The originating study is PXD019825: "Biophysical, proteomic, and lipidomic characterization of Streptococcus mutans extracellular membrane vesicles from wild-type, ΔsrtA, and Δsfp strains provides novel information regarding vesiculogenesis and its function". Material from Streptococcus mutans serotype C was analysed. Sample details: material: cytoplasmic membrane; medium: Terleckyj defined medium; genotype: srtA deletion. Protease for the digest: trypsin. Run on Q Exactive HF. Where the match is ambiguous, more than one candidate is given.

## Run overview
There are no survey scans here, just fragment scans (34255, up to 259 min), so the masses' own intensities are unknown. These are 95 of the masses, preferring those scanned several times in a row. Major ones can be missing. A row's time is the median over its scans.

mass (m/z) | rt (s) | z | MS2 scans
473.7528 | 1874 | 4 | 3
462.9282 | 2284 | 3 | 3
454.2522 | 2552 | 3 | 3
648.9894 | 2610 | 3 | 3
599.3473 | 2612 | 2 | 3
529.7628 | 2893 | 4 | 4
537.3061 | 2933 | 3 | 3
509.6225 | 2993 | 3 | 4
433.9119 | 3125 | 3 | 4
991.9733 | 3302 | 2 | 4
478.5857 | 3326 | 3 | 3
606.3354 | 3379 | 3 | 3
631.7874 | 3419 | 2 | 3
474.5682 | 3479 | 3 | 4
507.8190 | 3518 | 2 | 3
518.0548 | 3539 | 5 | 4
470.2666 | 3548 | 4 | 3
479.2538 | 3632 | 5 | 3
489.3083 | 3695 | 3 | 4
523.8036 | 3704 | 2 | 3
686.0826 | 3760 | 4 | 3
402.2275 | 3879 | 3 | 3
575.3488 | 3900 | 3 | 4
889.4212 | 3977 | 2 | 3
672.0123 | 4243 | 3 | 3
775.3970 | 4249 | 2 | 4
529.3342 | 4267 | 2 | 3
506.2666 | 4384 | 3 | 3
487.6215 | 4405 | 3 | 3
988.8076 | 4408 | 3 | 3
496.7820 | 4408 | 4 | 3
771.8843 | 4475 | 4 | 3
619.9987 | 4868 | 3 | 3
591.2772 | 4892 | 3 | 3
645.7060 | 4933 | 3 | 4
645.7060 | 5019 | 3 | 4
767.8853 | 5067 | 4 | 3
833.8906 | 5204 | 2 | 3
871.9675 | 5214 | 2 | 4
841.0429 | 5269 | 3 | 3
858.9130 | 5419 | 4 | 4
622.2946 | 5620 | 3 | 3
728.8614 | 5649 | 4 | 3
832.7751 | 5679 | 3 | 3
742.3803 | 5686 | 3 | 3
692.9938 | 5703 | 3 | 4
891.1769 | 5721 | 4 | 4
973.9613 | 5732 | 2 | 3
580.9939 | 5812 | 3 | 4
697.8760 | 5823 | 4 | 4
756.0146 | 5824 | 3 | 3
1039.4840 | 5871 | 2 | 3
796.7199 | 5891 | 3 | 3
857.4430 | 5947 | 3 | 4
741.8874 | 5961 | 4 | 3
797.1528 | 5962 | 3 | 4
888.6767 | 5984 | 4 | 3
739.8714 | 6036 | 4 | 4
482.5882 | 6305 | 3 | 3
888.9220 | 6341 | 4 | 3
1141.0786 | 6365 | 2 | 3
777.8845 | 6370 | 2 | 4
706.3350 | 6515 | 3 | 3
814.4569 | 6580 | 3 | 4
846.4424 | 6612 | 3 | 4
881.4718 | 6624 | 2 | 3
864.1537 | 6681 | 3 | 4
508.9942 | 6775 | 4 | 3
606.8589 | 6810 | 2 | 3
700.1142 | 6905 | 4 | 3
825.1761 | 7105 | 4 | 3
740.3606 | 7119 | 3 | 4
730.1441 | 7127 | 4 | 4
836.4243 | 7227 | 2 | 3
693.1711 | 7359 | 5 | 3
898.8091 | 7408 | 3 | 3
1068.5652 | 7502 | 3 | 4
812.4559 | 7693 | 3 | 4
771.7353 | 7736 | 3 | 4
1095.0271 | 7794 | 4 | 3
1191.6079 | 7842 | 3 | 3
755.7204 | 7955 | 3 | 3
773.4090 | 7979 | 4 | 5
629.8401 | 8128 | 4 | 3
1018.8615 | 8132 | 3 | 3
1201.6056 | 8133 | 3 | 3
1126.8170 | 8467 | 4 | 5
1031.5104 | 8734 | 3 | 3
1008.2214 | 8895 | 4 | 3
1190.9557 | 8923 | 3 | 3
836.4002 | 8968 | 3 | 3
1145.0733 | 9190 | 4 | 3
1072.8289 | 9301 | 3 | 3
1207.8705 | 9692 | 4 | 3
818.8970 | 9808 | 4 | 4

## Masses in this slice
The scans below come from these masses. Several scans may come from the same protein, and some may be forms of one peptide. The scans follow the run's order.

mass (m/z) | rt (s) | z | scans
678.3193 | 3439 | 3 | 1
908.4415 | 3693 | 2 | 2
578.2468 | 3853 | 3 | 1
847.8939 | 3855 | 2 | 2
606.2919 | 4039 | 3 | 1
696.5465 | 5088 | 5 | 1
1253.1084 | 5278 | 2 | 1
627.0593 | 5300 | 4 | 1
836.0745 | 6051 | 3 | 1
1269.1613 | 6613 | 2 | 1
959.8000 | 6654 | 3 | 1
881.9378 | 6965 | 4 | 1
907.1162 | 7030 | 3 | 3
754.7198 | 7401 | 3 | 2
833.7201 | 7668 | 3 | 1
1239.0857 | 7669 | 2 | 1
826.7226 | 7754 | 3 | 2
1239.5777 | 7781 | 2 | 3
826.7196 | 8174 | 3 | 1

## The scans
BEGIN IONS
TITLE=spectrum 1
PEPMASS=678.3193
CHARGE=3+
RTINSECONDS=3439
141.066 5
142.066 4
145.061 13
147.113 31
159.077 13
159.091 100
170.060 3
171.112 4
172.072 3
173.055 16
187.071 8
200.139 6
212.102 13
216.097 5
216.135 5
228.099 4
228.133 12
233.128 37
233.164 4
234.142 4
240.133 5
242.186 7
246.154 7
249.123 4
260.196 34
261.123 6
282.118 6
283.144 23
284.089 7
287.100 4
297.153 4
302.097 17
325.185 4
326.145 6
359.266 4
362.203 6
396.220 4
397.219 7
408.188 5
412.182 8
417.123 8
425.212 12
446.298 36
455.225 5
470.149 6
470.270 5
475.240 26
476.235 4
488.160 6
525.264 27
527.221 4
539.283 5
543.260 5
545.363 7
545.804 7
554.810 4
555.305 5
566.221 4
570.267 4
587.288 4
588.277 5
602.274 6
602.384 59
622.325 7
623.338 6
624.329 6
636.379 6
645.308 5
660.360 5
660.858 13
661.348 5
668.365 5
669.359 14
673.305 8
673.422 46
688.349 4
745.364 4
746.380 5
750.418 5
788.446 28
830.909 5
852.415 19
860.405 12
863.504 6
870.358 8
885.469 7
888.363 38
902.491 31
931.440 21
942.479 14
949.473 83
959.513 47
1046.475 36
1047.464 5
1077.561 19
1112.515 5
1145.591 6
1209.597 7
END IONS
Explained peaks: y1+ +K at 147.11, y2+ +L at 260.20, y3+ +V at 359.27, y4+ +S at 446.30, y5+ +V at 545.36, y6+ +G at 602.38, y7+ +A at 673.42, y8+ +D at 788.45, y9+ +N at 902.49, y10+ +G at 959.51, y11+ +W at 1145.59, b2+ +N[Deamidated]G at 173.06, b3+ +E at 302.10, b4+ +D at 417.12, b5+ +A at 488.16, b9+ at 888.36, y2-H2O+ at 242.19, y9-NH3+ at 885.47, y10-NH3+ at 942.48, b3-H2O+ at 284.09, b5-H2O+ at 470.15, b9-H2O+ at 870.36, a2+ at 145.06, internal-GT-H2O at 141.07, internal-GT at 159.08, internal-GN at 172.07, internal-GE at 187.07, internal-AK at 200.14, internal-TN at 216.10, internal-AGV at 228.13, internal-GND at 287.10, W immonium at 159.09
Candidates:
  N[Deamidated]GEDAKGTNWGNDAGVSVLK, very strong, 98%

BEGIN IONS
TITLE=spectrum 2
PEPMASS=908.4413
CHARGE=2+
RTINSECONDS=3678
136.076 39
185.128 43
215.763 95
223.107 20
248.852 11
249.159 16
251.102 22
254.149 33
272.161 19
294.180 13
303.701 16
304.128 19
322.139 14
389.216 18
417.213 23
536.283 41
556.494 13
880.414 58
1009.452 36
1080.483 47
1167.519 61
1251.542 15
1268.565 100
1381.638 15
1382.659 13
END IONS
Explained peaks: y2+ +FK at 294.18, y4+ +NQ at 536.28, y7+ +SQE at 880.41, y8+ +E at 1009.45, y9+ +A at 1080.48, y10+ +S at 1167.52, y11+ +T at 1268.57, y12+ +L at 1381.64, b2+ +LA at 185.13, b3+ +S at 272.16, y11-NH3+ at 1251.54, b3-H2O+ at 254.15, b4-H2O+ at 417.21, internal-SY-CO at 223.11, internal-SY at 251.10, internal-ASY-H2O at 304.13, internal-ASY at 322.14, Y immonium at 136.08
Candidates:
  LASYLTSAESQENQFK, very strong, 99%

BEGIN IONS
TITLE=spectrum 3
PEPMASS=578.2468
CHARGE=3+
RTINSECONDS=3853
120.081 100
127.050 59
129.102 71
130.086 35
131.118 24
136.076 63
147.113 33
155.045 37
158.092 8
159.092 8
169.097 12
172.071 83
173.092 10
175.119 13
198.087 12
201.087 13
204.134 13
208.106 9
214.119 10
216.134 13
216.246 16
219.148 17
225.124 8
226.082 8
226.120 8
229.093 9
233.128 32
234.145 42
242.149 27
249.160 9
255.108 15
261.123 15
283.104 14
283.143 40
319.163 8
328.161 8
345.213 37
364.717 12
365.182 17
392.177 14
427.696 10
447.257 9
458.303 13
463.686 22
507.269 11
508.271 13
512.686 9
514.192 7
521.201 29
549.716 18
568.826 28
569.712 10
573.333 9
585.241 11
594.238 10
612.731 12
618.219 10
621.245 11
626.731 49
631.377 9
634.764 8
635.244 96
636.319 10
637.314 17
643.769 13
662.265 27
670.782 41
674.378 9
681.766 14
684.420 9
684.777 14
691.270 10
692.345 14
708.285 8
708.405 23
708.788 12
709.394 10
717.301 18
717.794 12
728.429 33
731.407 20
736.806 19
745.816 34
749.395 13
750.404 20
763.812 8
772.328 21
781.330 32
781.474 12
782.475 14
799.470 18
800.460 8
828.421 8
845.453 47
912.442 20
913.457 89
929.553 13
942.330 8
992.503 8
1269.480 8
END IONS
Explained peaks: y1+ +K at 147.11, y2+ +S at 234.15, y3+ +M at 365.18, y6+ +NNV at 692.35, y10++ at 594.24, y11++ +V at 643.77, y12++ +F at 717.30, y13++ +G at 745.82, y14++ +A at 781.33, b2+ +GN at 172.07, b12+ at 1269.48, y1-H2O+ at 129.10, y1-NH3+ at 130.09, y2-H2O+ at 216.13, y8-H2O+ at 942.33, y11-H2O++ at 634.76, y12-NH3++ at 708.79, y13-H2O++ at 736.81, y14-H2O++ at 772.33, b2-NH3+ at 155.05, b3-NH3+ at 226.08, b4-NH3+ at 283.10, internal-NNV at 328.16, F immonium at 120.08
Candidates:
  GNAGFVNLDDNNVMSK with a calcium ion in place of two protons (+37.947 Da); the site is not settled, strong, 90%

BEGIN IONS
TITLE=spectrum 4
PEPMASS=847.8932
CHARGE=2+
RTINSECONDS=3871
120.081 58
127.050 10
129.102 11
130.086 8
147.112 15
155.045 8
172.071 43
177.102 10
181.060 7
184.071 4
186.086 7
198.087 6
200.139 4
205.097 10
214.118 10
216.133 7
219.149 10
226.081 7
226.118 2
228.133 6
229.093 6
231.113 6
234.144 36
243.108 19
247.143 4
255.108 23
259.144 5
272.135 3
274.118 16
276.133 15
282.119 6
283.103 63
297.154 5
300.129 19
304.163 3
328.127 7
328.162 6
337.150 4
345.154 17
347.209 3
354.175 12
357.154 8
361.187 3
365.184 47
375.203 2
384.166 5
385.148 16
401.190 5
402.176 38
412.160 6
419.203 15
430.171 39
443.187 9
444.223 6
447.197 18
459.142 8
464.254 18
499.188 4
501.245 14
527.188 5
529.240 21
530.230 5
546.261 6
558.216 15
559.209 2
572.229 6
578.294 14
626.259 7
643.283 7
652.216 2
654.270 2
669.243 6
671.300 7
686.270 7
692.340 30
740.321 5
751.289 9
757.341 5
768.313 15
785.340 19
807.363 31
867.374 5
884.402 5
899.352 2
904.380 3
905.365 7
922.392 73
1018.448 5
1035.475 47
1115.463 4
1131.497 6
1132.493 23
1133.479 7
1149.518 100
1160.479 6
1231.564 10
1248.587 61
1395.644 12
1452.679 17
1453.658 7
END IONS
Compared with scan 3, this peptide measures about 37.95 Da lighter. Recurring here: scan 3's b2+, y1+, y2+, y3+ and y6+.
Explained peaks: y1+ +K at 147.11, y2+ +S at 234.14, y3+ +M at 365.18, y4+ +V at 464.25, y5+ +N at 578.29, y6+ +N at 692.34, y7+ +D at 807.36, y8+ +D at 922.39, y9+ +L at 1035.48, y10+ +N at 1149.52, y11+ +V at 1248.59, y12+ +F at 1395.64, y13+ +G at 1452.68, b2+ +GN at 172.07, b3+ +A at 243.11, b4+ +G at 300.13, b5+ +F at 447.20, b6+ +V at 546.26, y1-H2O+ at 129.10, y1-NH3+ at 130.09, y2-H2O+ at 216.13, y8-H2O+ at 904.38, y8-NH3+ at 905.37, y9-NH3+ at 1018.45, y10-NH3+ at 1132.49, y11-NH3+ at 1231.56, b2-NH3+ at 155.05, b3-NH3+ at 226.08, b4-H2O+ at 282.12, b4-NH3+ at 283.10, b5-NH3+ at 430.17, b6-NH3+ at 529.24, b7-NH3+ at 643.28, a4+ at 272.14, a5+ at 419.20, internal-GF-CO at 177.10, internal-NA at 186.09, internal-NL-CO at 200.14, internal-GF at 205.10, internal-VN at 214.12, internal-FV-CO at 219.15, internal-NL at 228.13, internal-NN at 229.09, internal-FV at 247.14, internal-AGF at 276.13, internal-GFV at 304.16, internal-NNV at 328.16, internal-FVN at 361.19, internal-AGFV at 375.20, internal-DNNV at 443.19, internal-DDNN at 459.14, F immonium at 120.08
Candidates:
  GNAGFVNLDDNNVMSK, very strong, 99%

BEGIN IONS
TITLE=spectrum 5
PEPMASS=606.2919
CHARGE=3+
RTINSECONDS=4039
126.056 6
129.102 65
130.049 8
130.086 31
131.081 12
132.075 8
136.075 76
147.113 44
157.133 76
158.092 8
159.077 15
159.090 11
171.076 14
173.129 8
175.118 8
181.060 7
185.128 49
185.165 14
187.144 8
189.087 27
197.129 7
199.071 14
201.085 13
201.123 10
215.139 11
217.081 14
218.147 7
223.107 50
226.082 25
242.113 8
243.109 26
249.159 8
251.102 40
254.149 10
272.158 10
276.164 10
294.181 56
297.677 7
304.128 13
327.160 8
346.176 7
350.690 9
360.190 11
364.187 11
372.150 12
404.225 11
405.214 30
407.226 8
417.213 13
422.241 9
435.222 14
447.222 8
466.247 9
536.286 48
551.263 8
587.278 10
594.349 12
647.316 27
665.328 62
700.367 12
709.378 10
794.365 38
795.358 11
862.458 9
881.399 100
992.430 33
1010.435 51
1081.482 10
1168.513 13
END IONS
Compared with scan 2, the neutral mass is about 0.99 Da heavier. Shared peaks include scan 2's b2+, b3+, y2+ and y4+. Shifted by that mass: scan 2's y7+ to 881.40, y8+ to 1010.44, y9+ to 1081.48, y10+ to 1168.51.
Explained peaks: y1+ +K at 147.11, y2+ +F at 294.18, y3+ +Q at 422.24, y4+ +N at 536.29, y5+ +E at 665.33, y6+ +Q[Deamidated] at 794.37, y7+ +S at 881.40, y8+ +E at 1010.44, y9+ +A at 1081.48, y10+ +S at 1168.51, b2+ +LA at 185.13, b3+ +S at 272.16, b4+ +Y at 435.22, y1-H2O+ at 129.10, y1-NH3+ at 130.09, y3-NH3+ at 405.21, y5-H2O+ at 647.32, y8-H2O+ at 992.43, b3-H2O+ at 254.15, b4-H2O+ at 417.21, a2+ at 157.13, a4+ at 407.23, internal-AS-CO at 131.08, internal-AS at 159.08, internal-TS-H2O at 171.08, internal-LT-CO at 187.14, internal-TS at 189.09, internal-LT-H2O at 197.13, internal-ES-H2O at 199.07, internal-AE at 201.09, internal-LT at 215.14, internal-ES at 217.08, internal-SY-CO at 223.11, internal-NQ at 243.11, internal-SY at 251.10, internal-SYL-H2O at 346.18, internal-SYL at 364.19, internal-ENQ at 372.15, Y immonium at 136.08
Candidates:
  LASYLTSAESQ[Deamidated]ENQFK, very strong, 99%

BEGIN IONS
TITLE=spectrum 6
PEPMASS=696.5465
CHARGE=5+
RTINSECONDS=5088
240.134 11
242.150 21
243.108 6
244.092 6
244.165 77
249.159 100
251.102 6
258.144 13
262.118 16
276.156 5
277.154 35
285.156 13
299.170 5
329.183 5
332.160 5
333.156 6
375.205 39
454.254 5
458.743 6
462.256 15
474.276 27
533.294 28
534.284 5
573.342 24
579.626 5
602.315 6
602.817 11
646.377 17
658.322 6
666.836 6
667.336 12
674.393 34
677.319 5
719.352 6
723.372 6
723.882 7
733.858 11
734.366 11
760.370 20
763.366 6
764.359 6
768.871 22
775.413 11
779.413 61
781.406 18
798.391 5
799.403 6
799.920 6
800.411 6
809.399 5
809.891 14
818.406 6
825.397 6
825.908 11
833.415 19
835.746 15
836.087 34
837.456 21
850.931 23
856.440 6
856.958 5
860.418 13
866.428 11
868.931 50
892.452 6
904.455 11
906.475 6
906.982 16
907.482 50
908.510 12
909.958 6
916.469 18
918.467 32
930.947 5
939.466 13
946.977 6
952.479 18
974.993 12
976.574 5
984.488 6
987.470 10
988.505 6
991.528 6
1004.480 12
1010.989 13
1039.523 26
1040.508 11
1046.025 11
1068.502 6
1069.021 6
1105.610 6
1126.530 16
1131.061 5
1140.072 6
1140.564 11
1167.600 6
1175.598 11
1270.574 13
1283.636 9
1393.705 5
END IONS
Explained peaks: y2+ +PK at 244.17, y3+ +M at 375.21, y4+ +V at 474.28, y5+ +V at 573.34, y6+ +T at 674.39, y7+ +Y at 837.46, y8+ +D at 952.48, y9+ +S at 1039.52, y10+ +S at 1126.53, y12+ +GS at 1270.57, y23+++ at 835.75, b3+ +TVQ at 329.18, b12++ at 677.32, b13++ +L at 733.86, b15++ +AQ at 833.42, b16++ +A at 868.93, b16+++ at 579.63, b17++ +V at 918.47, b18++ +I at 974.99, b14-H2O++ at 760.37, b16-NH3++ at 860.42, b17-NH3++ at 909.96, b22-H2O++ at 1167.60, internal-QAV at 299.17, b13++ 13C at 734.37, y23+++ 13C at 836.09
Candidates:
  TVQNSDTVKNHELAQAVIQMGSSSDYTVVMPK as its M+1 isotope, very strong, 98%

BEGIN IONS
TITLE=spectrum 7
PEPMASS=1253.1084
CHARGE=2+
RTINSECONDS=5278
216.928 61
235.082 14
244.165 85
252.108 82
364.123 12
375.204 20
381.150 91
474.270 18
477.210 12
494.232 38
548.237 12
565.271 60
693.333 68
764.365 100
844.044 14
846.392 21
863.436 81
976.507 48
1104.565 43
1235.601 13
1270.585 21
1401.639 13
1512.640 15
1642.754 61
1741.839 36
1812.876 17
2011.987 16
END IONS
Explained peaks: y2+ +PK at 244.17, y3+ +M at 375.20, y4+ +V at 474.27, y12+ at 1270.59, y13+ +M at 1401.64, y15+ +IQ at 1642.75, y16+ +V at 1741.84, y17+ +A at 1812.88, y19+ +AQ at 2011.99, b2+ +NH at 252.11, b3+ +E at 381.15, b4+ +L at 494.23, b5+ +A at 565.27, b6+ +Q at 693.33, b7+ +A at 764.37, b8+ +V at 863.44, b9+ +I at 976.51, b10+ +Q at 1104.57, b11+ +M at 1235.60, y14-NH3+ at 1512.64, b2-NH3+ at 235.08, b3-NH3+ at 364.12, b4-NH3+ at 477.21, b5-NH3+ at 548.24, b8-NH3+ at 846.39
Candidates:
  NHELAQAVIQMGSSSDYTVVMPK, very strong, 99%

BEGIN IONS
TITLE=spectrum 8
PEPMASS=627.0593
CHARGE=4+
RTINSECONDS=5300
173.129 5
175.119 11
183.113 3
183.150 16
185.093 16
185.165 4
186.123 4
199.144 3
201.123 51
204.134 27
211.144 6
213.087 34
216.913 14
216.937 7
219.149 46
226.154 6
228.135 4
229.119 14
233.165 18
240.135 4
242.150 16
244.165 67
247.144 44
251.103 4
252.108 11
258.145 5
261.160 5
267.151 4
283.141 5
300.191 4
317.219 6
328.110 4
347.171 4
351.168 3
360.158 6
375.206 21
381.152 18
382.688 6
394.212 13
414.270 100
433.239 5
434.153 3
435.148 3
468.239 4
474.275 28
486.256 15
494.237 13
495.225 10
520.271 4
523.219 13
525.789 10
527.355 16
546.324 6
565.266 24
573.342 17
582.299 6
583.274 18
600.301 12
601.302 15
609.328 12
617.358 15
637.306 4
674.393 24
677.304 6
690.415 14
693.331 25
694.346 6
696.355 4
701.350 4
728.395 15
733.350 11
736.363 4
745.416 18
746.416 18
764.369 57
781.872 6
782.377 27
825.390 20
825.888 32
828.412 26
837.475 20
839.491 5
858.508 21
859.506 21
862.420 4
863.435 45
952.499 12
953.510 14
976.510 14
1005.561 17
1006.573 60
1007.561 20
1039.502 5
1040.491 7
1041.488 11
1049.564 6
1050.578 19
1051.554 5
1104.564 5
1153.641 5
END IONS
The same neutral mass as scan 7, in a different charge state and at about the same time. Recurring here: that scan's b6+, b7+, b8+, b9+, b10+, y2+, y3+ and y4+.
Explained peaks: y2+ +PK at 244.17, y3+ +M at 375.21, y4+ +V at 474.28, y5+ +V at 573.34, y6+ +T at 674.39, y9+ +SDY at 1039.50, b2+ +NH at 252.11, b3+ +E at 381.15, b4+ +L at 494.24, b5+ +A at 565.27, b5++ at 283.14, b6+ +Q at 693.33, b6++ at 347.17, b7+ +A at 764.37, b7++ at 382.69, b8+ +V at 863.44, b9+ +I at 976.51, b10+ +Q at 1104.56, y2-H2O+ at 226.15, y16-H2O++ at 862.42, b16-H2O++ at 825.89, internal-TVV at 300.19
Candidates:
  NHELAQAVIQMGSSSDYTVVMPK, very strong, 99%
Looks chimeric with: KEEVNLDPDFYIPLGK (3+, m/z 626.33): y2+ at 204.13, b2+ at 258.15, y3+ at 317.22, y4+ at 414.27, b4+ at 486.26, y5+ at 527.36, b5+ at 600.30, y6+ at 690.42, b7+ at 828.41, b9+ at 1040.49, y9+ at 1049.56

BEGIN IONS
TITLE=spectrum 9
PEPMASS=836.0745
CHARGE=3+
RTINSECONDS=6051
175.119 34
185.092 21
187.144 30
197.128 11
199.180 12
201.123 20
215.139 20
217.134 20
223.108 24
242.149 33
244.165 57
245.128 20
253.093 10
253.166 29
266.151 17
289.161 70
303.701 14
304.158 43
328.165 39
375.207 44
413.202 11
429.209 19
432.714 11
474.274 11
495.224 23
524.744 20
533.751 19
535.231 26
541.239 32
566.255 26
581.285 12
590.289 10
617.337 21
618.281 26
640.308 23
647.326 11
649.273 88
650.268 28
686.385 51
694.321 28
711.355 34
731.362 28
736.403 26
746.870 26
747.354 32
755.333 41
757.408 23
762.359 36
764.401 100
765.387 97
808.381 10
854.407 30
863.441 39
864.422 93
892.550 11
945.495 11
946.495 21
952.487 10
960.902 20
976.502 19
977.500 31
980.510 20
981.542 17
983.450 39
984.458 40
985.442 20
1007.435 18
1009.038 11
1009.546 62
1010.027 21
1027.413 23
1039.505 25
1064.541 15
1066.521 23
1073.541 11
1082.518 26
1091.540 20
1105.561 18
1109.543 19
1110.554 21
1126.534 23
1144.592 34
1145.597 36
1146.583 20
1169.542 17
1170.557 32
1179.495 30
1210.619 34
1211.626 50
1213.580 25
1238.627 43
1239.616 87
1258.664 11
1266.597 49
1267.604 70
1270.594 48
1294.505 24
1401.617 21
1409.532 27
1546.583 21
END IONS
Relative to scan 8, this peptide measures about 0.99 Da heavier. The peaks in common include that scan's y2+, y3+, y4+ and y9+. Shifted by that mass: scan 8's b4+ to 495.22, b5+ to 566.26, b6+ to 694.32, b8+ to 864.42, b9+ to 977.50.
Explained peaks: y2+ +PK at 244.17, y3+ +M at 375.21, y4+ +V at 474.27, y8+ at 952.49, y9+ +S at 1039.51, y10+ +S at 1126.53, y11+ +S at 1213.58, y12+ +G at 1270.59, y13+ +M at 1401.62, b2+ +N[Deamidated]H at 253.09, b4+ +EL at 495.22, b5+ +A at 566.26, b6+ +Q at 694.32, b8+ +AV at 864.42, b8++ at 432.71, b9+ +I at 977.50, b10+ +Q at 1105.56, b12++ +MG at 647.33, b20++ at 1066.52, b7-H2O+ at 747.35
Candidates:
  N[Deamidated]HELAQAVIQMGSSSDYTVVMPK, very strong, 98%

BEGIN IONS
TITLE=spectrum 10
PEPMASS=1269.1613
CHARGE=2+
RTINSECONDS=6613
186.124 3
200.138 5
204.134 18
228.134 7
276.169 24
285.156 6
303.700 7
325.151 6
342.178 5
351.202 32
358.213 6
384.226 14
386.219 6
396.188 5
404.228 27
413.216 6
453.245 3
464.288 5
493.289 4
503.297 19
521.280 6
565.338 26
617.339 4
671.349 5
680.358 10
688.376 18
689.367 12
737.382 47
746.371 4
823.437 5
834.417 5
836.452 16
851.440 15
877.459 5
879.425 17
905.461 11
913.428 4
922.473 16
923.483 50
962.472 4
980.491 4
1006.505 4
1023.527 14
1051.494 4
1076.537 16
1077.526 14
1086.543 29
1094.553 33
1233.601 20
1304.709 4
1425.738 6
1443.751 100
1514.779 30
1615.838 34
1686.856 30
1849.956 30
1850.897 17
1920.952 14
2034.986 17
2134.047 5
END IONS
Explained peaks: y2+ +GK at 204.13, y3+ +F at 351.20, y4+ +L at 464.29, y5+ +T at 565.34, y6+ +D at 680.36, y7+ +G at 737.38, y8+ +V at 836.45, y9+ +S at 923.48, y10+ +Y at 1086.54, y11+ +F at 1233.60, y13+ +PL at 1443.75, y14+ +A at 1514.78, y15+ +T at 1615.84, y16+ +A at 1686.86, y17+ +Y at 1849.96, y18+ +A at 1920.95, y19+ +N at 2034.99, y20+ +V at 2134.05, b2+ +FK at 276.17, b3+ +Q at 404.23, b4+ +V at 503.30, b5+ +N at 617.34, b6+ +A at 688.38, b7+ +Y at 851.44, b8+ +A at 922.47, b9+ +T at 1023.53, b10+ +A at 1094.55, b12+ +PL at 1304.71, y2-H2O+ at 186.12, y13-H2O+ at 1425.74, b3-H2O+ at 386.22, b6-NH3+ at 671.35, b7-NH3+ at 834.42, b8-NH3+ at 905.46, b9-NH3+ at 1006.51, b10-H2O+ at 1076.54, b10-NH3+ at 1077.53, internal-QV-CO at 200.14, internal-QV at 228.13, internal-VNA at 285.16, internal-QVN at 342.18, internal-PLF at 358.21, internal-QVNA at 413.22
Candidates:
  FKQVNAYATAPLFYSVGDTLFGK, very strong, 99%

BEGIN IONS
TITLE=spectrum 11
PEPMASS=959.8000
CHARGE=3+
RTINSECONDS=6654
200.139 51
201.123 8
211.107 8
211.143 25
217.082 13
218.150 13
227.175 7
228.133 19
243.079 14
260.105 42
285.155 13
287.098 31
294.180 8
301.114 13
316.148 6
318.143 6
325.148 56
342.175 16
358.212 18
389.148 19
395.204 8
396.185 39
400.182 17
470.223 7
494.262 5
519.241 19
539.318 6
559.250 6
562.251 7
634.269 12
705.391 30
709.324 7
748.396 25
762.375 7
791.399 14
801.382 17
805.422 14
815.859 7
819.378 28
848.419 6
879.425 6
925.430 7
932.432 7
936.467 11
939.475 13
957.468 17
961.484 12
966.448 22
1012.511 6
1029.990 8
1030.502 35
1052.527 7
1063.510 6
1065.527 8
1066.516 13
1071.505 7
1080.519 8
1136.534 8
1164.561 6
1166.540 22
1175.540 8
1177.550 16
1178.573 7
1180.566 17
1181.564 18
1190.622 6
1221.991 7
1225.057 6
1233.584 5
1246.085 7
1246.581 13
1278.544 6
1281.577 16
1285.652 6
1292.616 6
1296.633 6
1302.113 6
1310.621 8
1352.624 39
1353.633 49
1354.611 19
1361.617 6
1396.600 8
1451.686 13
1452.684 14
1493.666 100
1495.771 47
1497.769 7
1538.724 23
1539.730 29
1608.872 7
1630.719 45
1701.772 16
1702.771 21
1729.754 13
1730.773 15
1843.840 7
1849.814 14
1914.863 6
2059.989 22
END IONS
Explained peaks: y2+ +AK at 218.15, y5+ +GED at 519.24, y6+ +N[Deamidated] at 634.27, y7+ +K at 762.38, y8+ +G at 819.38, y9+ +F at 966.45, y11+ +TL at 1180.57, y13+ +GD at 1352.62, y14+ +V at 1451.69, y15+ +S at 1538.72, y16+ +Y at 1701.77, y19++ +PLF at 1029.99, y20++ +A at 1065.53, b2+ +QV at 228.13, b3+ +N at 342.18, y2-NH3+ at 201.12, y3-NH3+ at 316.15, b2-NH3+ at 211.11, b3-NH3+ at 325.15, b4-H2O+ at 395.20, b4-NH3+ at 396.19, b5-NH3+ at 559.25, b8-H2O+ at 801.38, b10-NH3+ at 1012.51, a2+ at 200.14, internal-VNA at 285.16, internal-PLF at 358.21, y11+ 13C at 1181.56, y13+ 13C at 1353.63, y14+ 13C at 1452.68, y15+ 13C at 1539.73, y16+ 13C at 1702.77
Candidates:
  QVNAYATAPLFYSVGDTLFGKN[Deamidated]GEDAK, very strong, 98%

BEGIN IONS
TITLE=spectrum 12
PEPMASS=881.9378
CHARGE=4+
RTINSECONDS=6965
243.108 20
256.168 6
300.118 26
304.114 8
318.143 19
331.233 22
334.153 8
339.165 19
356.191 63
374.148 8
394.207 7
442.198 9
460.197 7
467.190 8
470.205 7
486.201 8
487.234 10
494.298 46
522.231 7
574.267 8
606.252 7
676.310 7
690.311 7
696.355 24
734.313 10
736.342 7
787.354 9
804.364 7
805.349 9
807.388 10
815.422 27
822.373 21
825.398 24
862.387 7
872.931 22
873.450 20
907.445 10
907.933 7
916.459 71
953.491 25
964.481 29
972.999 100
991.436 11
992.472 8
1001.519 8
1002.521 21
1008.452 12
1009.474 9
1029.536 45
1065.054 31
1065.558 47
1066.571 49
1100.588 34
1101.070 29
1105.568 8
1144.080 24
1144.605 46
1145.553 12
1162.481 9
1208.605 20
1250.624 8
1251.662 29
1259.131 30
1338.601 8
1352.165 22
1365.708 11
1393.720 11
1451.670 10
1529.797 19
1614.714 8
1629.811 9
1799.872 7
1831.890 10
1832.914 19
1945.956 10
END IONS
Explained peaks: y3+ +LAK at 331.23, y4+ +Y at 494.30, y6+ +SD at 696.36, y7+ +E at 825.40, y8+ +K at 953.49, y9+ +I at 1066.57, y12+ +NGK at 1365.71, y14+ +TY at 1629.81, y14++ at 815.42, y15++ +D at 872.93, y16+ +S at 1831.89, y16++ at 916.46, y17++ +L at 973.00, y18++ +I at 1029.54, y19++ +A at 1065.05, y20++ +A at 1100.59, y21++ +S at 1144.08, y22++ +E at 1208.61, y23++ +T at 1259.13, y24++ +W at 1352.17, b3+ +LNQ at 356.19, b4+ +M at 487.23, b5+ +S at 574.27, b7+ +TF at 822.37, b8+ +W at 1008.45, y7-H2O+ at 807.39, y16-H2O++ at 907.45, y16-NH3++ at 907.93, y17-NH3++ at 964.48, y23-NH3++ at 1250.62, b3-NH3+ at 339.17, b4-NH3+ at 470.21, b7-H2O+ at 804.36, b7-NH3+ at 805.35, b8-NH3+ at 991.44, internal-NQ at 243.11, internal-SDT at 304.11, internal-FW at 334.15, internal-NQM at 374.15, internal-MSTF at 467.19, internal-STFW at 522.23, y19++ 13C at 1065.56
Candidates:
  LNQMSTFWTESAAILSDTYNGKIKESDYLAK, very strong, 99%

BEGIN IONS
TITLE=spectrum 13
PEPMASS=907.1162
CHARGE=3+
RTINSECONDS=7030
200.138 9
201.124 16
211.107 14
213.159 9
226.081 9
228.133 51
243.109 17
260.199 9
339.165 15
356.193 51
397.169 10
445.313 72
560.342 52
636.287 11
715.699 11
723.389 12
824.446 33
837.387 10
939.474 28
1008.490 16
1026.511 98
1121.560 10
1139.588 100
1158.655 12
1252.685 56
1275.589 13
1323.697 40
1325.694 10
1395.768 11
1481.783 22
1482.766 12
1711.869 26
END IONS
Explained peaks: y2+ +IK at 260.20, y4+ +GK at 445.31, y5+ +N[Deamidated] at 560.34, y6+ +Y at 723.39, y7+ +T at 824.45, y8+ +D at 939.47, y9+ +S at 1026.51, y10+ +L at 1139.59, y11+ +I at 1252.69, y12+ +A at 1323.70, y14+ +SA at 1481.78, y16+ +TE at 1711.87, b2+ +LN at 228.13, b3+ +Q at 356.19, y9-H2O+ at 1008.49, b2-NH3+ at 211.11, b3-NH3+ at 339.17, a2+ at 200.14, internal-LS at 201.12, internal-NQ at 243.11
Candidates:
  LNQMSTFWTESAAILSDTYN[Deamidated]GKIK, very strong, 99%

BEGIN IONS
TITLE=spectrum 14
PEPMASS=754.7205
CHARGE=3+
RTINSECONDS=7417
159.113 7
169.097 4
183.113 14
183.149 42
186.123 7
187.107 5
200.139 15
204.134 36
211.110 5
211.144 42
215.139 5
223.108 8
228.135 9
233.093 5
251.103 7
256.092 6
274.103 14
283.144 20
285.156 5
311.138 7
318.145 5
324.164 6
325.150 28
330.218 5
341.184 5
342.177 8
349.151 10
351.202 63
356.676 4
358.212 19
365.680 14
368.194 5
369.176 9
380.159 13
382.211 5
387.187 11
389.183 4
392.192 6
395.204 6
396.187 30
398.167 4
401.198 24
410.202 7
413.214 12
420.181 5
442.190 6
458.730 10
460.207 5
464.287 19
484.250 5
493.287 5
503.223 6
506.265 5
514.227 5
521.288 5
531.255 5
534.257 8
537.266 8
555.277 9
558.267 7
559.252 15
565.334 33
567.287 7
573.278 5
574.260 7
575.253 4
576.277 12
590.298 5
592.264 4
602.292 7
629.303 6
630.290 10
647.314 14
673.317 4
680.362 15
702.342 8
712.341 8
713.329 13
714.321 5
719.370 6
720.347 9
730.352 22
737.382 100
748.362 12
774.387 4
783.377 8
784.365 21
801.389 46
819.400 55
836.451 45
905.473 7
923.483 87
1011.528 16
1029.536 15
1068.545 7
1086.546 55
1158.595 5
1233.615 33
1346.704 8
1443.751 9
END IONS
Compared with scan 10, this peptide measures about 275.17 Da lighter. Recurring here: that scan's y5+, y6+, y7+, y8+, y9+, y10+, y11+ and y13+. Shifted by that mass: that scan's b4+ to 228.14 (b2+ here), b5+ to 342.18 (b3+ here), b6+ to 413.21 (b4+ here), b7+ to 576.28 (b5+ here), b8+ to 647.31 (b6+ here).
Explained peaks: y2+ +GK at 204.13, y3+ +F at 351.20, y4+ +L at 464.29, y5+ +T at 565.33, y6+ +D at 680.36, y7+ +G at 737.38, y8+ +V at 836.45, y9+ +S at 923.48, y10+ +Y at 1086.55, y11+ +F at 1233.62, y12+ +L at 1346.70, y13+ +P at 1443.75, b2+ +QV at 228.14, b3+ +N at 342.18, b4+ +A at 413.21, b5+ +Y at 576.28, b6+ +A at 647.31, b7+ +T at 748.36, b8+ +A at 819.40, b10+ +PL at 1029.54, y2-H2O+ at 186.12, y2-NH3+ at 187.11, y7-H2O+ at 719.37, y9-H2O+ at 905.47, y10-H2O+ at 1068.55, b2-NH3+ at 211.11, b3-H2O+ at 324.16, b3-NH3+ at 325.15, b4-H2O+ at 395.20, b4-NH3+ at 396.19, b5-H2O+ at 558.27, b5-NH3+ at 559.25, b6-H2O+ at 629.30, b6-NH3+ at 630.29, b7-H2O+ at 730.35, b8-H2O+ at 801.39, b10-H2O+ at 1011.53, b11-H2O+ at 1158.60, a2+ at 200.14, internal-AP at 169.10, internal-PL-CO at 183.15, internal-PL at 211.14, internal-TL at 215.14, internal-YS-CO at 223.11, internal-YS-H2O at 233.09, internal-YS at 251.10, internal-GDT-H2O at 256.09, internal-GDT at 274.10, internal-FY-CO at 283.14, internal-VNA at 285.16, internal-FY at 311.14, internal-ATAP at 341.18, internal-NAY at 349.15, internal-PLF at 358.21, internal-GDTL at 387.19
Candidates:
  QVNAYATAPLFYSVGDTLFGK, very strong, 99%

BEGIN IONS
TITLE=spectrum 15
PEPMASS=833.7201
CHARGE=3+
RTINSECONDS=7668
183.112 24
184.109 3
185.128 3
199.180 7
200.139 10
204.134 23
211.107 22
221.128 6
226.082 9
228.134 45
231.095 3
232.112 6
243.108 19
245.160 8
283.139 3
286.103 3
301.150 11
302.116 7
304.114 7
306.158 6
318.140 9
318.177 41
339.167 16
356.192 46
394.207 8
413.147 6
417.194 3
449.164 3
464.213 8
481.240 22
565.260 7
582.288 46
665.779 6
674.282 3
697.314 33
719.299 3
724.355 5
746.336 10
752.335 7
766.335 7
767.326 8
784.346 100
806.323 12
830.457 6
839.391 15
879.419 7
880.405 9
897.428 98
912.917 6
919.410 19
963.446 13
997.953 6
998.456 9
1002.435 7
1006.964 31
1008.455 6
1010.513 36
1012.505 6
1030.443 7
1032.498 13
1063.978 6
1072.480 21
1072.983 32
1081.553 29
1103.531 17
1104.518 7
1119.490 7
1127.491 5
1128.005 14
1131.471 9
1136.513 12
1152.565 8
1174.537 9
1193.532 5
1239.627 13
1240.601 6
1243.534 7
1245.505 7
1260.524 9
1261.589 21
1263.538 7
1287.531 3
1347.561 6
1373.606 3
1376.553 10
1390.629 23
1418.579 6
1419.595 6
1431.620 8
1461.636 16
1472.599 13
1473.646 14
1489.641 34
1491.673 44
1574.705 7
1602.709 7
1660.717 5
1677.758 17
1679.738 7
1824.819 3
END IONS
Against scan 12, the neutral mass is about 1025.58 Da lighter. The peaks in common include that scan's b3+ and b8+. Shifted by that mass, divided by the ion's charge: scan 12's y23++ to 746.34 (y14++ here), y24++ to 839.39 (y15++ here).
Explained peaks: y2+ +GK at 204.13, y3+ +N at 318.18, y4+ +Y at 481.24, y5+ +T at 582.29, y6+ +D at 697.31, y7+ +S at 784.35, y8+ +L at 897.43, y9+ +I at 1010.51, y10+ +A at 1081.55, y12+ +SA at 1239.63, y13+ +E[Cation:Na] at 1390.63, y14+ +T at 1491.67, y14++ at 746.34, y15+ +W at 1677.76, y15++ at 839.39, y16+ +F at 1824.82, y16++ at 912.92, y17++ +T at 963.45, y18++ +S at 1006.96, y19++ +M at 1072.48, y20++ +Q at 1136.51, y21++ +N at 1193.53, b2+ +LN at 228.13, b3+ +Q at 356.19, b8+ at 1008.46, b10+ +TE[Cation:Na] at 1260.52, b11+ +S at 1347.56, b12+ +A at 1418.58, b13+ +A at 1489.64, b14+ +I at 1602.71, y3-NH3+ at 301.15, y4-NH3+ at 464.21, y5-NH3+ at 565.26, y5-NH3++ at 283.14, y7-H2O+ at 766.34, y7-NH3+ at 767.33, y8-H2O+ at 879.42, y8-NH3+ at 880.41, y13-NH3+ at 1373.61, y15-NH3+ at 1660.72, y18-H2O++ at 997.95, y18-NH3++ at 998.46, y19-NH3++ at 1063.98, y20-H2O++ at 1127.49, y20-NH3++ at 1128.01, b2-NH3+ at 211.11, b3-NH3+ at 339.17, b13-NH3+ at 1472.60, a2+ at 200.14, a13+ at 1461.64, internal-AI at 185.13, internal-NQ at 243.11, internal-SDT-H2O at 286.10, internal-SDT at 304.11, internal-LSDT at 417.19, y19++ 13C at 1072.98, b12+ 13C at 1419.60
Candidates:
  LNQMSTFWTESAAILSDTYNGK and a sodium ion in place of a proton (+21.982 Da), position not fixed by the fragments, strong, 90%

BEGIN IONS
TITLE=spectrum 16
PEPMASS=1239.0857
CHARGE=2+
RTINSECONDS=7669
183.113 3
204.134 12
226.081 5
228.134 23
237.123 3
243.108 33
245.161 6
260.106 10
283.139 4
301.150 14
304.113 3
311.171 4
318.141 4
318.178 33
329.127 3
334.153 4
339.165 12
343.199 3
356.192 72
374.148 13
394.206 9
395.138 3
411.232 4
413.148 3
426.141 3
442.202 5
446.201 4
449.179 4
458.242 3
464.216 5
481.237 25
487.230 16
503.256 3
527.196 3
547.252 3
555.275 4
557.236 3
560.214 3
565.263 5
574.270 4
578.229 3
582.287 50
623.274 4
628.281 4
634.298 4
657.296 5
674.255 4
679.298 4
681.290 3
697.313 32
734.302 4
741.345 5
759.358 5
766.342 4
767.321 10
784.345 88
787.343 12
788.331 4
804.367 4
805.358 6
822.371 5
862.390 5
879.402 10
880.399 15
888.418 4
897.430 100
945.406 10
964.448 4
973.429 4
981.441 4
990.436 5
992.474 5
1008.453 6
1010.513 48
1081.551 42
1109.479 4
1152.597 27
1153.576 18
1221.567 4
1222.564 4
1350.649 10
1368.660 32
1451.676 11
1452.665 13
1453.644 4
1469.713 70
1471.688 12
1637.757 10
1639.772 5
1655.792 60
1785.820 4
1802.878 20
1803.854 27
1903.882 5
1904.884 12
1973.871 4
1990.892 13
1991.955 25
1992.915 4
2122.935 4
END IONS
Compared with scan 15, this peptide measures about 21.98 Da lighter. Recurring here: that scan's y3+, y4+, y5+, y6+, y7+, y8+, y9+ and y10+. Shifted by that mass: scan 15's y13+ to 1368.66, y14+ to 1469.71, y15+ to 1655.79.
Explained peaks: y2+ +GK at 204.13, y3+ +N at 318.18, y4+ +Y at 481.24, y5+ +T at 582.29, y6+ +D at 697.31, y7+ +S at 784.35, y8+ +L at 897.43, y9+ +I at 1010.51, y10+ +A at 1081.55, y11+ +A at 1152.60, y13+ +ES at 1368.66, y14+ +T at 1469.71, y15+ +W at 1655.79, y16+ +F at 1802.88, y17+ +T at 1903.88, b2+ +LN at 228.13, b3+ +Q at 356.19, b4+ +M at 487.23, b5+ +S at 574.27, b7+ +TF at 822.37, b8+ +W at 1008.45, y3-NH3+ at 301.15, y4-NH3+ at 464.22, y5-NH3+ at 565.26, y6-H2O+ at 679.30, y7-H2O+ at 766.34, y7-NH3+ at 767.32, y8-NH3+ at 880.40, y13-H2O+ at 1350.65, y14-H2O+ at 1451.68, y14-NH3+ at 1452.67, y15-H2O+ at 1637.76, y16-NH3+ at 1785.82, b3-NH3+ at 339.17, b5-NH3+ at 557.24, b6-H2O+ at 657.30, b7-H2O+ at 804.37, b7-NH3+ at 805.36, b8-H2O+ at 990.44, internal-NQ at 243.11, internal-QM at 260.11, internal-SDT at 304.11, internal-FW at 334.15, internal-SAAI at 343.20, internal-NQM at 374.15, y17+ 13C at 1904.88
Candidates:
  LNQMSTFWTESAAILSDTYNGK, very strong, 99%

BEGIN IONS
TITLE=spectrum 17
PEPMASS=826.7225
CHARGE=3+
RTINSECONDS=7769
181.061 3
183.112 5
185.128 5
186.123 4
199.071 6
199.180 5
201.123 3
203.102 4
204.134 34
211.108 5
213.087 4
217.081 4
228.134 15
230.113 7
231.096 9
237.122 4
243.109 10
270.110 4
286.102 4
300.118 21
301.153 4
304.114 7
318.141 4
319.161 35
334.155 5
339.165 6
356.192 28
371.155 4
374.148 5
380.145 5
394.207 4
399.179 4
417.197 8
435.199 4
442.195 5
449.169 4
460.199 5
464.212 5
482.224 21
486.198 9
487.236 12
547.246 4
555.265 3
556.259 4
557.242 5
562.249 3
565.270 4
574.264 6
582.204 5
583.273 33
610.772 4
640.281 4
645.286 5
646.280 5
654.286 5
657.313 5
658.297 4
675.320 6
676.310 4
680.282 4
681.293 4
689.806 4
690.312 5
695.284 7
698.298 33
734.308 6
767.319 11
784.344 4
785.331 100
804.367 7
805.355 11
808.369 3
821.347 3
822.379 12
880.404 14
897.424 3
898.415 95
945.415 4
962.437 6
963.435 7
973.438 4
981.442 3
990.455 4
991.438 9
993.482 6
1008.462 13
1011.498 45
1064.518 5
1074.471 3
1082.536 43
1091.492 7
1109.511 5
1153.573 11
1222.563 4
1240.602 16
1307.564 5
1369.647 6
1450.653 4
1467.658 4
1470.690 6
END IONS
Against scan 16, the neutral mass is about 0.99 Da heavier. The peaks in common include scan 16's b2+, b3+, b4+, b5+, b7+, b8+ and y2+. Shifted by that mass: scan 16's y3+ to 319.16, y4+ to 482.22, y5+ to 583.27, y6+ to 698.30, y7+ to 785.33.
Explained peaks: y2+ +GK at 204.13, y3+ +N[Deamidated] at 319.16, y4+ +Y at 482.22, y5+ +T at 583.27, y6+ +D at 698.30, y7+ +S at 785.33, y8+ +L at 898.42, y9+ +I at 1011.50, y10+ +A at 1082.54, y11+ +A at 1153.57, y12+ +S at 1240.60, y13+ +E at 1369.65, y14+ +T at 1470.69, b2+ +LN at 228.13, b3+ +Q at 356.19, b4+ +M at 487.24, b5+ +S at 574.26, b7+ +TF at 822.38, b8+ +W at 1008.46, b9+ +T at 1109.51, b13+ at 1467.66, y2-H2O+ at 186.12, y3-H2O+ at 301.15, y4-H2O+ at 464.21, y6-H2O+ at 680.28, y7-H2O+ at 767.32, y8-H2O+ at 880.40, y9-H2O+ at 993.48, y10-H2O+ at 1064.52, b2-NH3+ at 211.11, b3-NH3+ at 339.17, b5-H2O+ at 556.26, b5-NH3+ at 557.24, b7-H2O+ at 804.37, b7-NH3+ at 805.36, b8-H2O+ at 990.46, b8-NH3+ at 991.44, b9-H2O+ at 1091.49, b11-H2O+ at 1307.56, internal-LS-H2O at 183.11, internal-AI at 185.13, internal-ES-H2O at 199.07, internal-LS at 201.12, internal-TE-CO at 203.10, internal-TE-H2O at 213.09, internal-ES at 217.08, internal-SAA at 230.11, internal-TE at 231.10, internal-NQ at 243.11, internal-SDT-H2O at 286.10, internal-SDT at 304.11, internal-FW at 334.16, internal-NQM at 374.15, internal-DTY at 380.15, internal-LSDT at 417.20, internal-TFW at 435.20
Candidates:
  LNQMSTFWTESAAILSDTYN[Deamidated]GK, very strong, 99%

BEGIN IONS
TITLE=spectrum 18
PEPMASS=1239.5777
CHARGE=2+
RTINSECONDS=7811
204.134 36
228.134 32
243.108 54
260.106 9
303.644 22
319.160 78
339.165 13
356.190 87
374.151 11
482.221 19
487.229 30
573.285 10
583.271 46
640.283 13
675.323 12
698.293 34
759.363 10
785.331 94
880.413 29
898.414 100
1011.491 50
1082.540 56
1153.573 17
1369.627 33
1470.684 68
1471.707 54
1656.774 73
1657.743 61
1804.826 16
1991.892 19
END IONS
The same neutral mass as scan 17, in a different charge state. Shared peaks include scan 17's y6+, y7+, y8+, y9+, y10+, y11+, y13+ and y14+.
Explained peaks: y2+ +GK at 204.13, y3+ +N[Deamidated] at 319.16, y4+ +Y at 482.22, y5+ +T at 583.27, y6+ +D at 698.29, y7+ +S at 785.33, y8+ +L at 898.41, y9+ +I at 1011.49, y10+ +A at 1082.54, y11+ +A at 1153.57, y13+ +ES at 1369.63, y14+ +T at 1470.68, y15+ +W at 1656.77, y18+ +STF at 1991.89, b2+ +LN at 228.13, b3+ +Q at 356.19, b4+ +M at 487.23, b6+ +ST at 675.32, y8-H2O+ at 880.41, b3-NH3+ at 339.17, internal-NQ at 243.11, internal-QM at 260.11, internal-NQM at 374.15
Candidates:
  LNQMSTFWTESAAILSDTYN[Deamidated]GK, very strong, 99%

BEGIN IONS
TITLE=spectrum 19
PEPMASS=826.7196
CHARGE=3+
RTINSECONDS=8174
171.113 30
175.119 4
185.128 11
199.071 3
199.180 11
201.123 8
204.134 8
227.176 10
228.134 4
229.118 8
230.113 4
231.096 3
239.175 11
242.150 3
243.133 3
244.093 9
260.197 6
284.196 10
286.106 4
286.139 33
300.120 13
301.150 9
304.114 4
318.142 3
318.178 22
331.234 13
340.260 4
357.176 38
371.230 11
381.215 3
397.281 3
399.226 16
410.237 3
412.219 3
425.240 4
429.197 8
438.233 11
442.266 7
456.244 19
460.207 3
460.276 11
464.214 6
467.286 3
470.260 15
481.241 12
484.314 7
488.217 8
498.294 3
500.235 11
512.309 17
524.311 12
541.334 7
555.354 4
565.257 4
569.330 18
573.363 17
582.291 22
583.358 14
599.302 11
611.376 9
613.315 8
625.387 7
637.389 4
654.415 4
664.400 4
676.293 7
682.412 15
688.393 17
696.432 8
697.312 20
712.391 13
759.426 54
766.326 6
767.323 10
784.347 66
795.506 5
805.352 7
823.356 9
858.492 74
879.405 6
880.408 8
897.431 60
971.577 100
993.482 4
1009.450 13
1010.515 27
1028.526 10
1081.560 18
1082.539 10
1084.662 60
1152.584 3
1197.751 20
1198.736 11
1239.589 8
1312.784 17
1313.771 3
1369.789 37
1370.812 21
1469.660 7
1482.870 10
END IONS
Against scan 16, the neutral mass is about 0.98 Da heavier. Shared peaks include scan 16's y4+, y5+, y6+, y7+, y8+, y9+, y10+ and y11+. Moved by the same mass: scan 16's b2+ to 229.12, b3+ to 357.18, b4+ to 488.22, b7+ to 823.36, b8+ to 1009.45.
Explained peaks: y2+ +GK at 204.13, y3+ +N at 318.18, y4+ +Y at 481.24, y5+ +T at 582.29, y6+ +D at 697.31, y7+ +S at 784.35, y8+ +L at 897.43, y9+ +I at 1010.52, y10+ +A at 1081.56, y11+ +A at 1152.58, b2+ +LN[Deamidated] at 229.12, b3+ +Q at 357.18, b4+ +M at 488.22, b6+ +ST at 676.29, b7+ +F at 823.36, b8+ +W at 1009.45, y3-NH3+ at 301.15, y4-NH3+ at 464.21, y5-NH3+ at 565.26, y7-H2O+ at 766.33, y7-NH3+ at 767.32, y8-H2O+ at 879.41, y8-NH3+ at 880.41, y9-NH3+ at 993.48, b7-H2O+ at 805.35, a2+ at 201.12, internal-SAA at 230.11, internal-SDT at 304.11
Candidates:
  LN[Deamidated]QMSTFWTESAAILSDTYNGK, strong, 90%
  LNQ[Deamidated]MSTFWTESAAILSDTYNGK, very weak, 10%
Localization is not certain.

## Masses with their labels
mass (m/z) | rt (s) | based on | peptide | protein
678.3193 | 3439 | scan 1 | N[Deamidated]GEDAKGTNWGNDAGVSVLK | malX
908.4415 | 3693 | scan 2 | LASYLTSAESQENQFK | malX
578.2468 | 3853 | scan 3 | GNAGFVNLDDNNVMSK, carrying a calcium ion in place of two protons (+37.947 Da) at an undetermined site | malX
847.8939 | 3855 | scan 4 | GNAGFVNLDDNNVMSK | malX
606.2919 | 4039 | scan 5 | LASYLTSAESQ[Deamidated]ENQFK | malX
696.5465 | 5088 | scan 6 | TVQNSDTVKNHELAQAVIQMGSSSDYTVVMPK as its M+1 isotope | malX
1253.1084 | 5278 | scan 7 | NHELAQAVIQMGSSSDYTVVMPK | malX
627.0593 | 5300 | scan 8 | NHELAQAVIQMGSSSDYTVVMPK | malX
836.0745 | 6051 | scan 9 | N[Deamidated]HELAQAVIQMGSSSDYTVVMPK | malX
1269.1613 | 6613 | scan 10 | FKQVNAYATAPLFYSVGDTLFGK | malX
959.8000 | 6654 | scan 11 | QVNAYATAPLFYSVGDTLFGKN[Deamidated]GEDAK | malX
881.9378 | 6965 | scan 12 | LNQMSTFWTESAAILSDTYNGKIKESDYLAK | malX
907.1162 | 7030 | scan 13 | LNQMSTFWTESAAILSDTYN[Deamidated]GKIK | malX
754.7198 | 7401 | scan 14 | QVNAYATAPLFYSVGDTLFGK | malX
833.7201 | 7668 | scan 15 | LNQMSTFWTESAAILSDTYNGK with a sodium ion in place of a proton (+21.982 Da); the site is not settled | malX
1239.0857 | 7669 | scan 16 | LNQMSTFWTESAAILSDTYNGK | malX
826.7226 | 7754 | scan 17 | LNQMSTFWTESAAILSDTYN[Deamidated]GK | malX
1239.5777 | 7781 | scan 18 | LNQMSTFWTESAAILSDTYN[Deamidated]GK | malX
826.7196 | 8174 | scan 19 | LN[Deamidated]QMSTFWTESAAILSDTYNGK (site uncertain) | malX

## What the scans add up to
- Scans 1, 2, 3, 4, 5, 6, 7, 8, 9, 10, 11, 12, 13, 14, 15, 16, 17, 18 and 19: 11 peptides of Maltose/maltodextrin ABC transporter, sugar-binding protein MalX (malX, Q8DT28). These scans cover residues 176-218, 225-240, 314-329 and 341-403 of its 415 residues.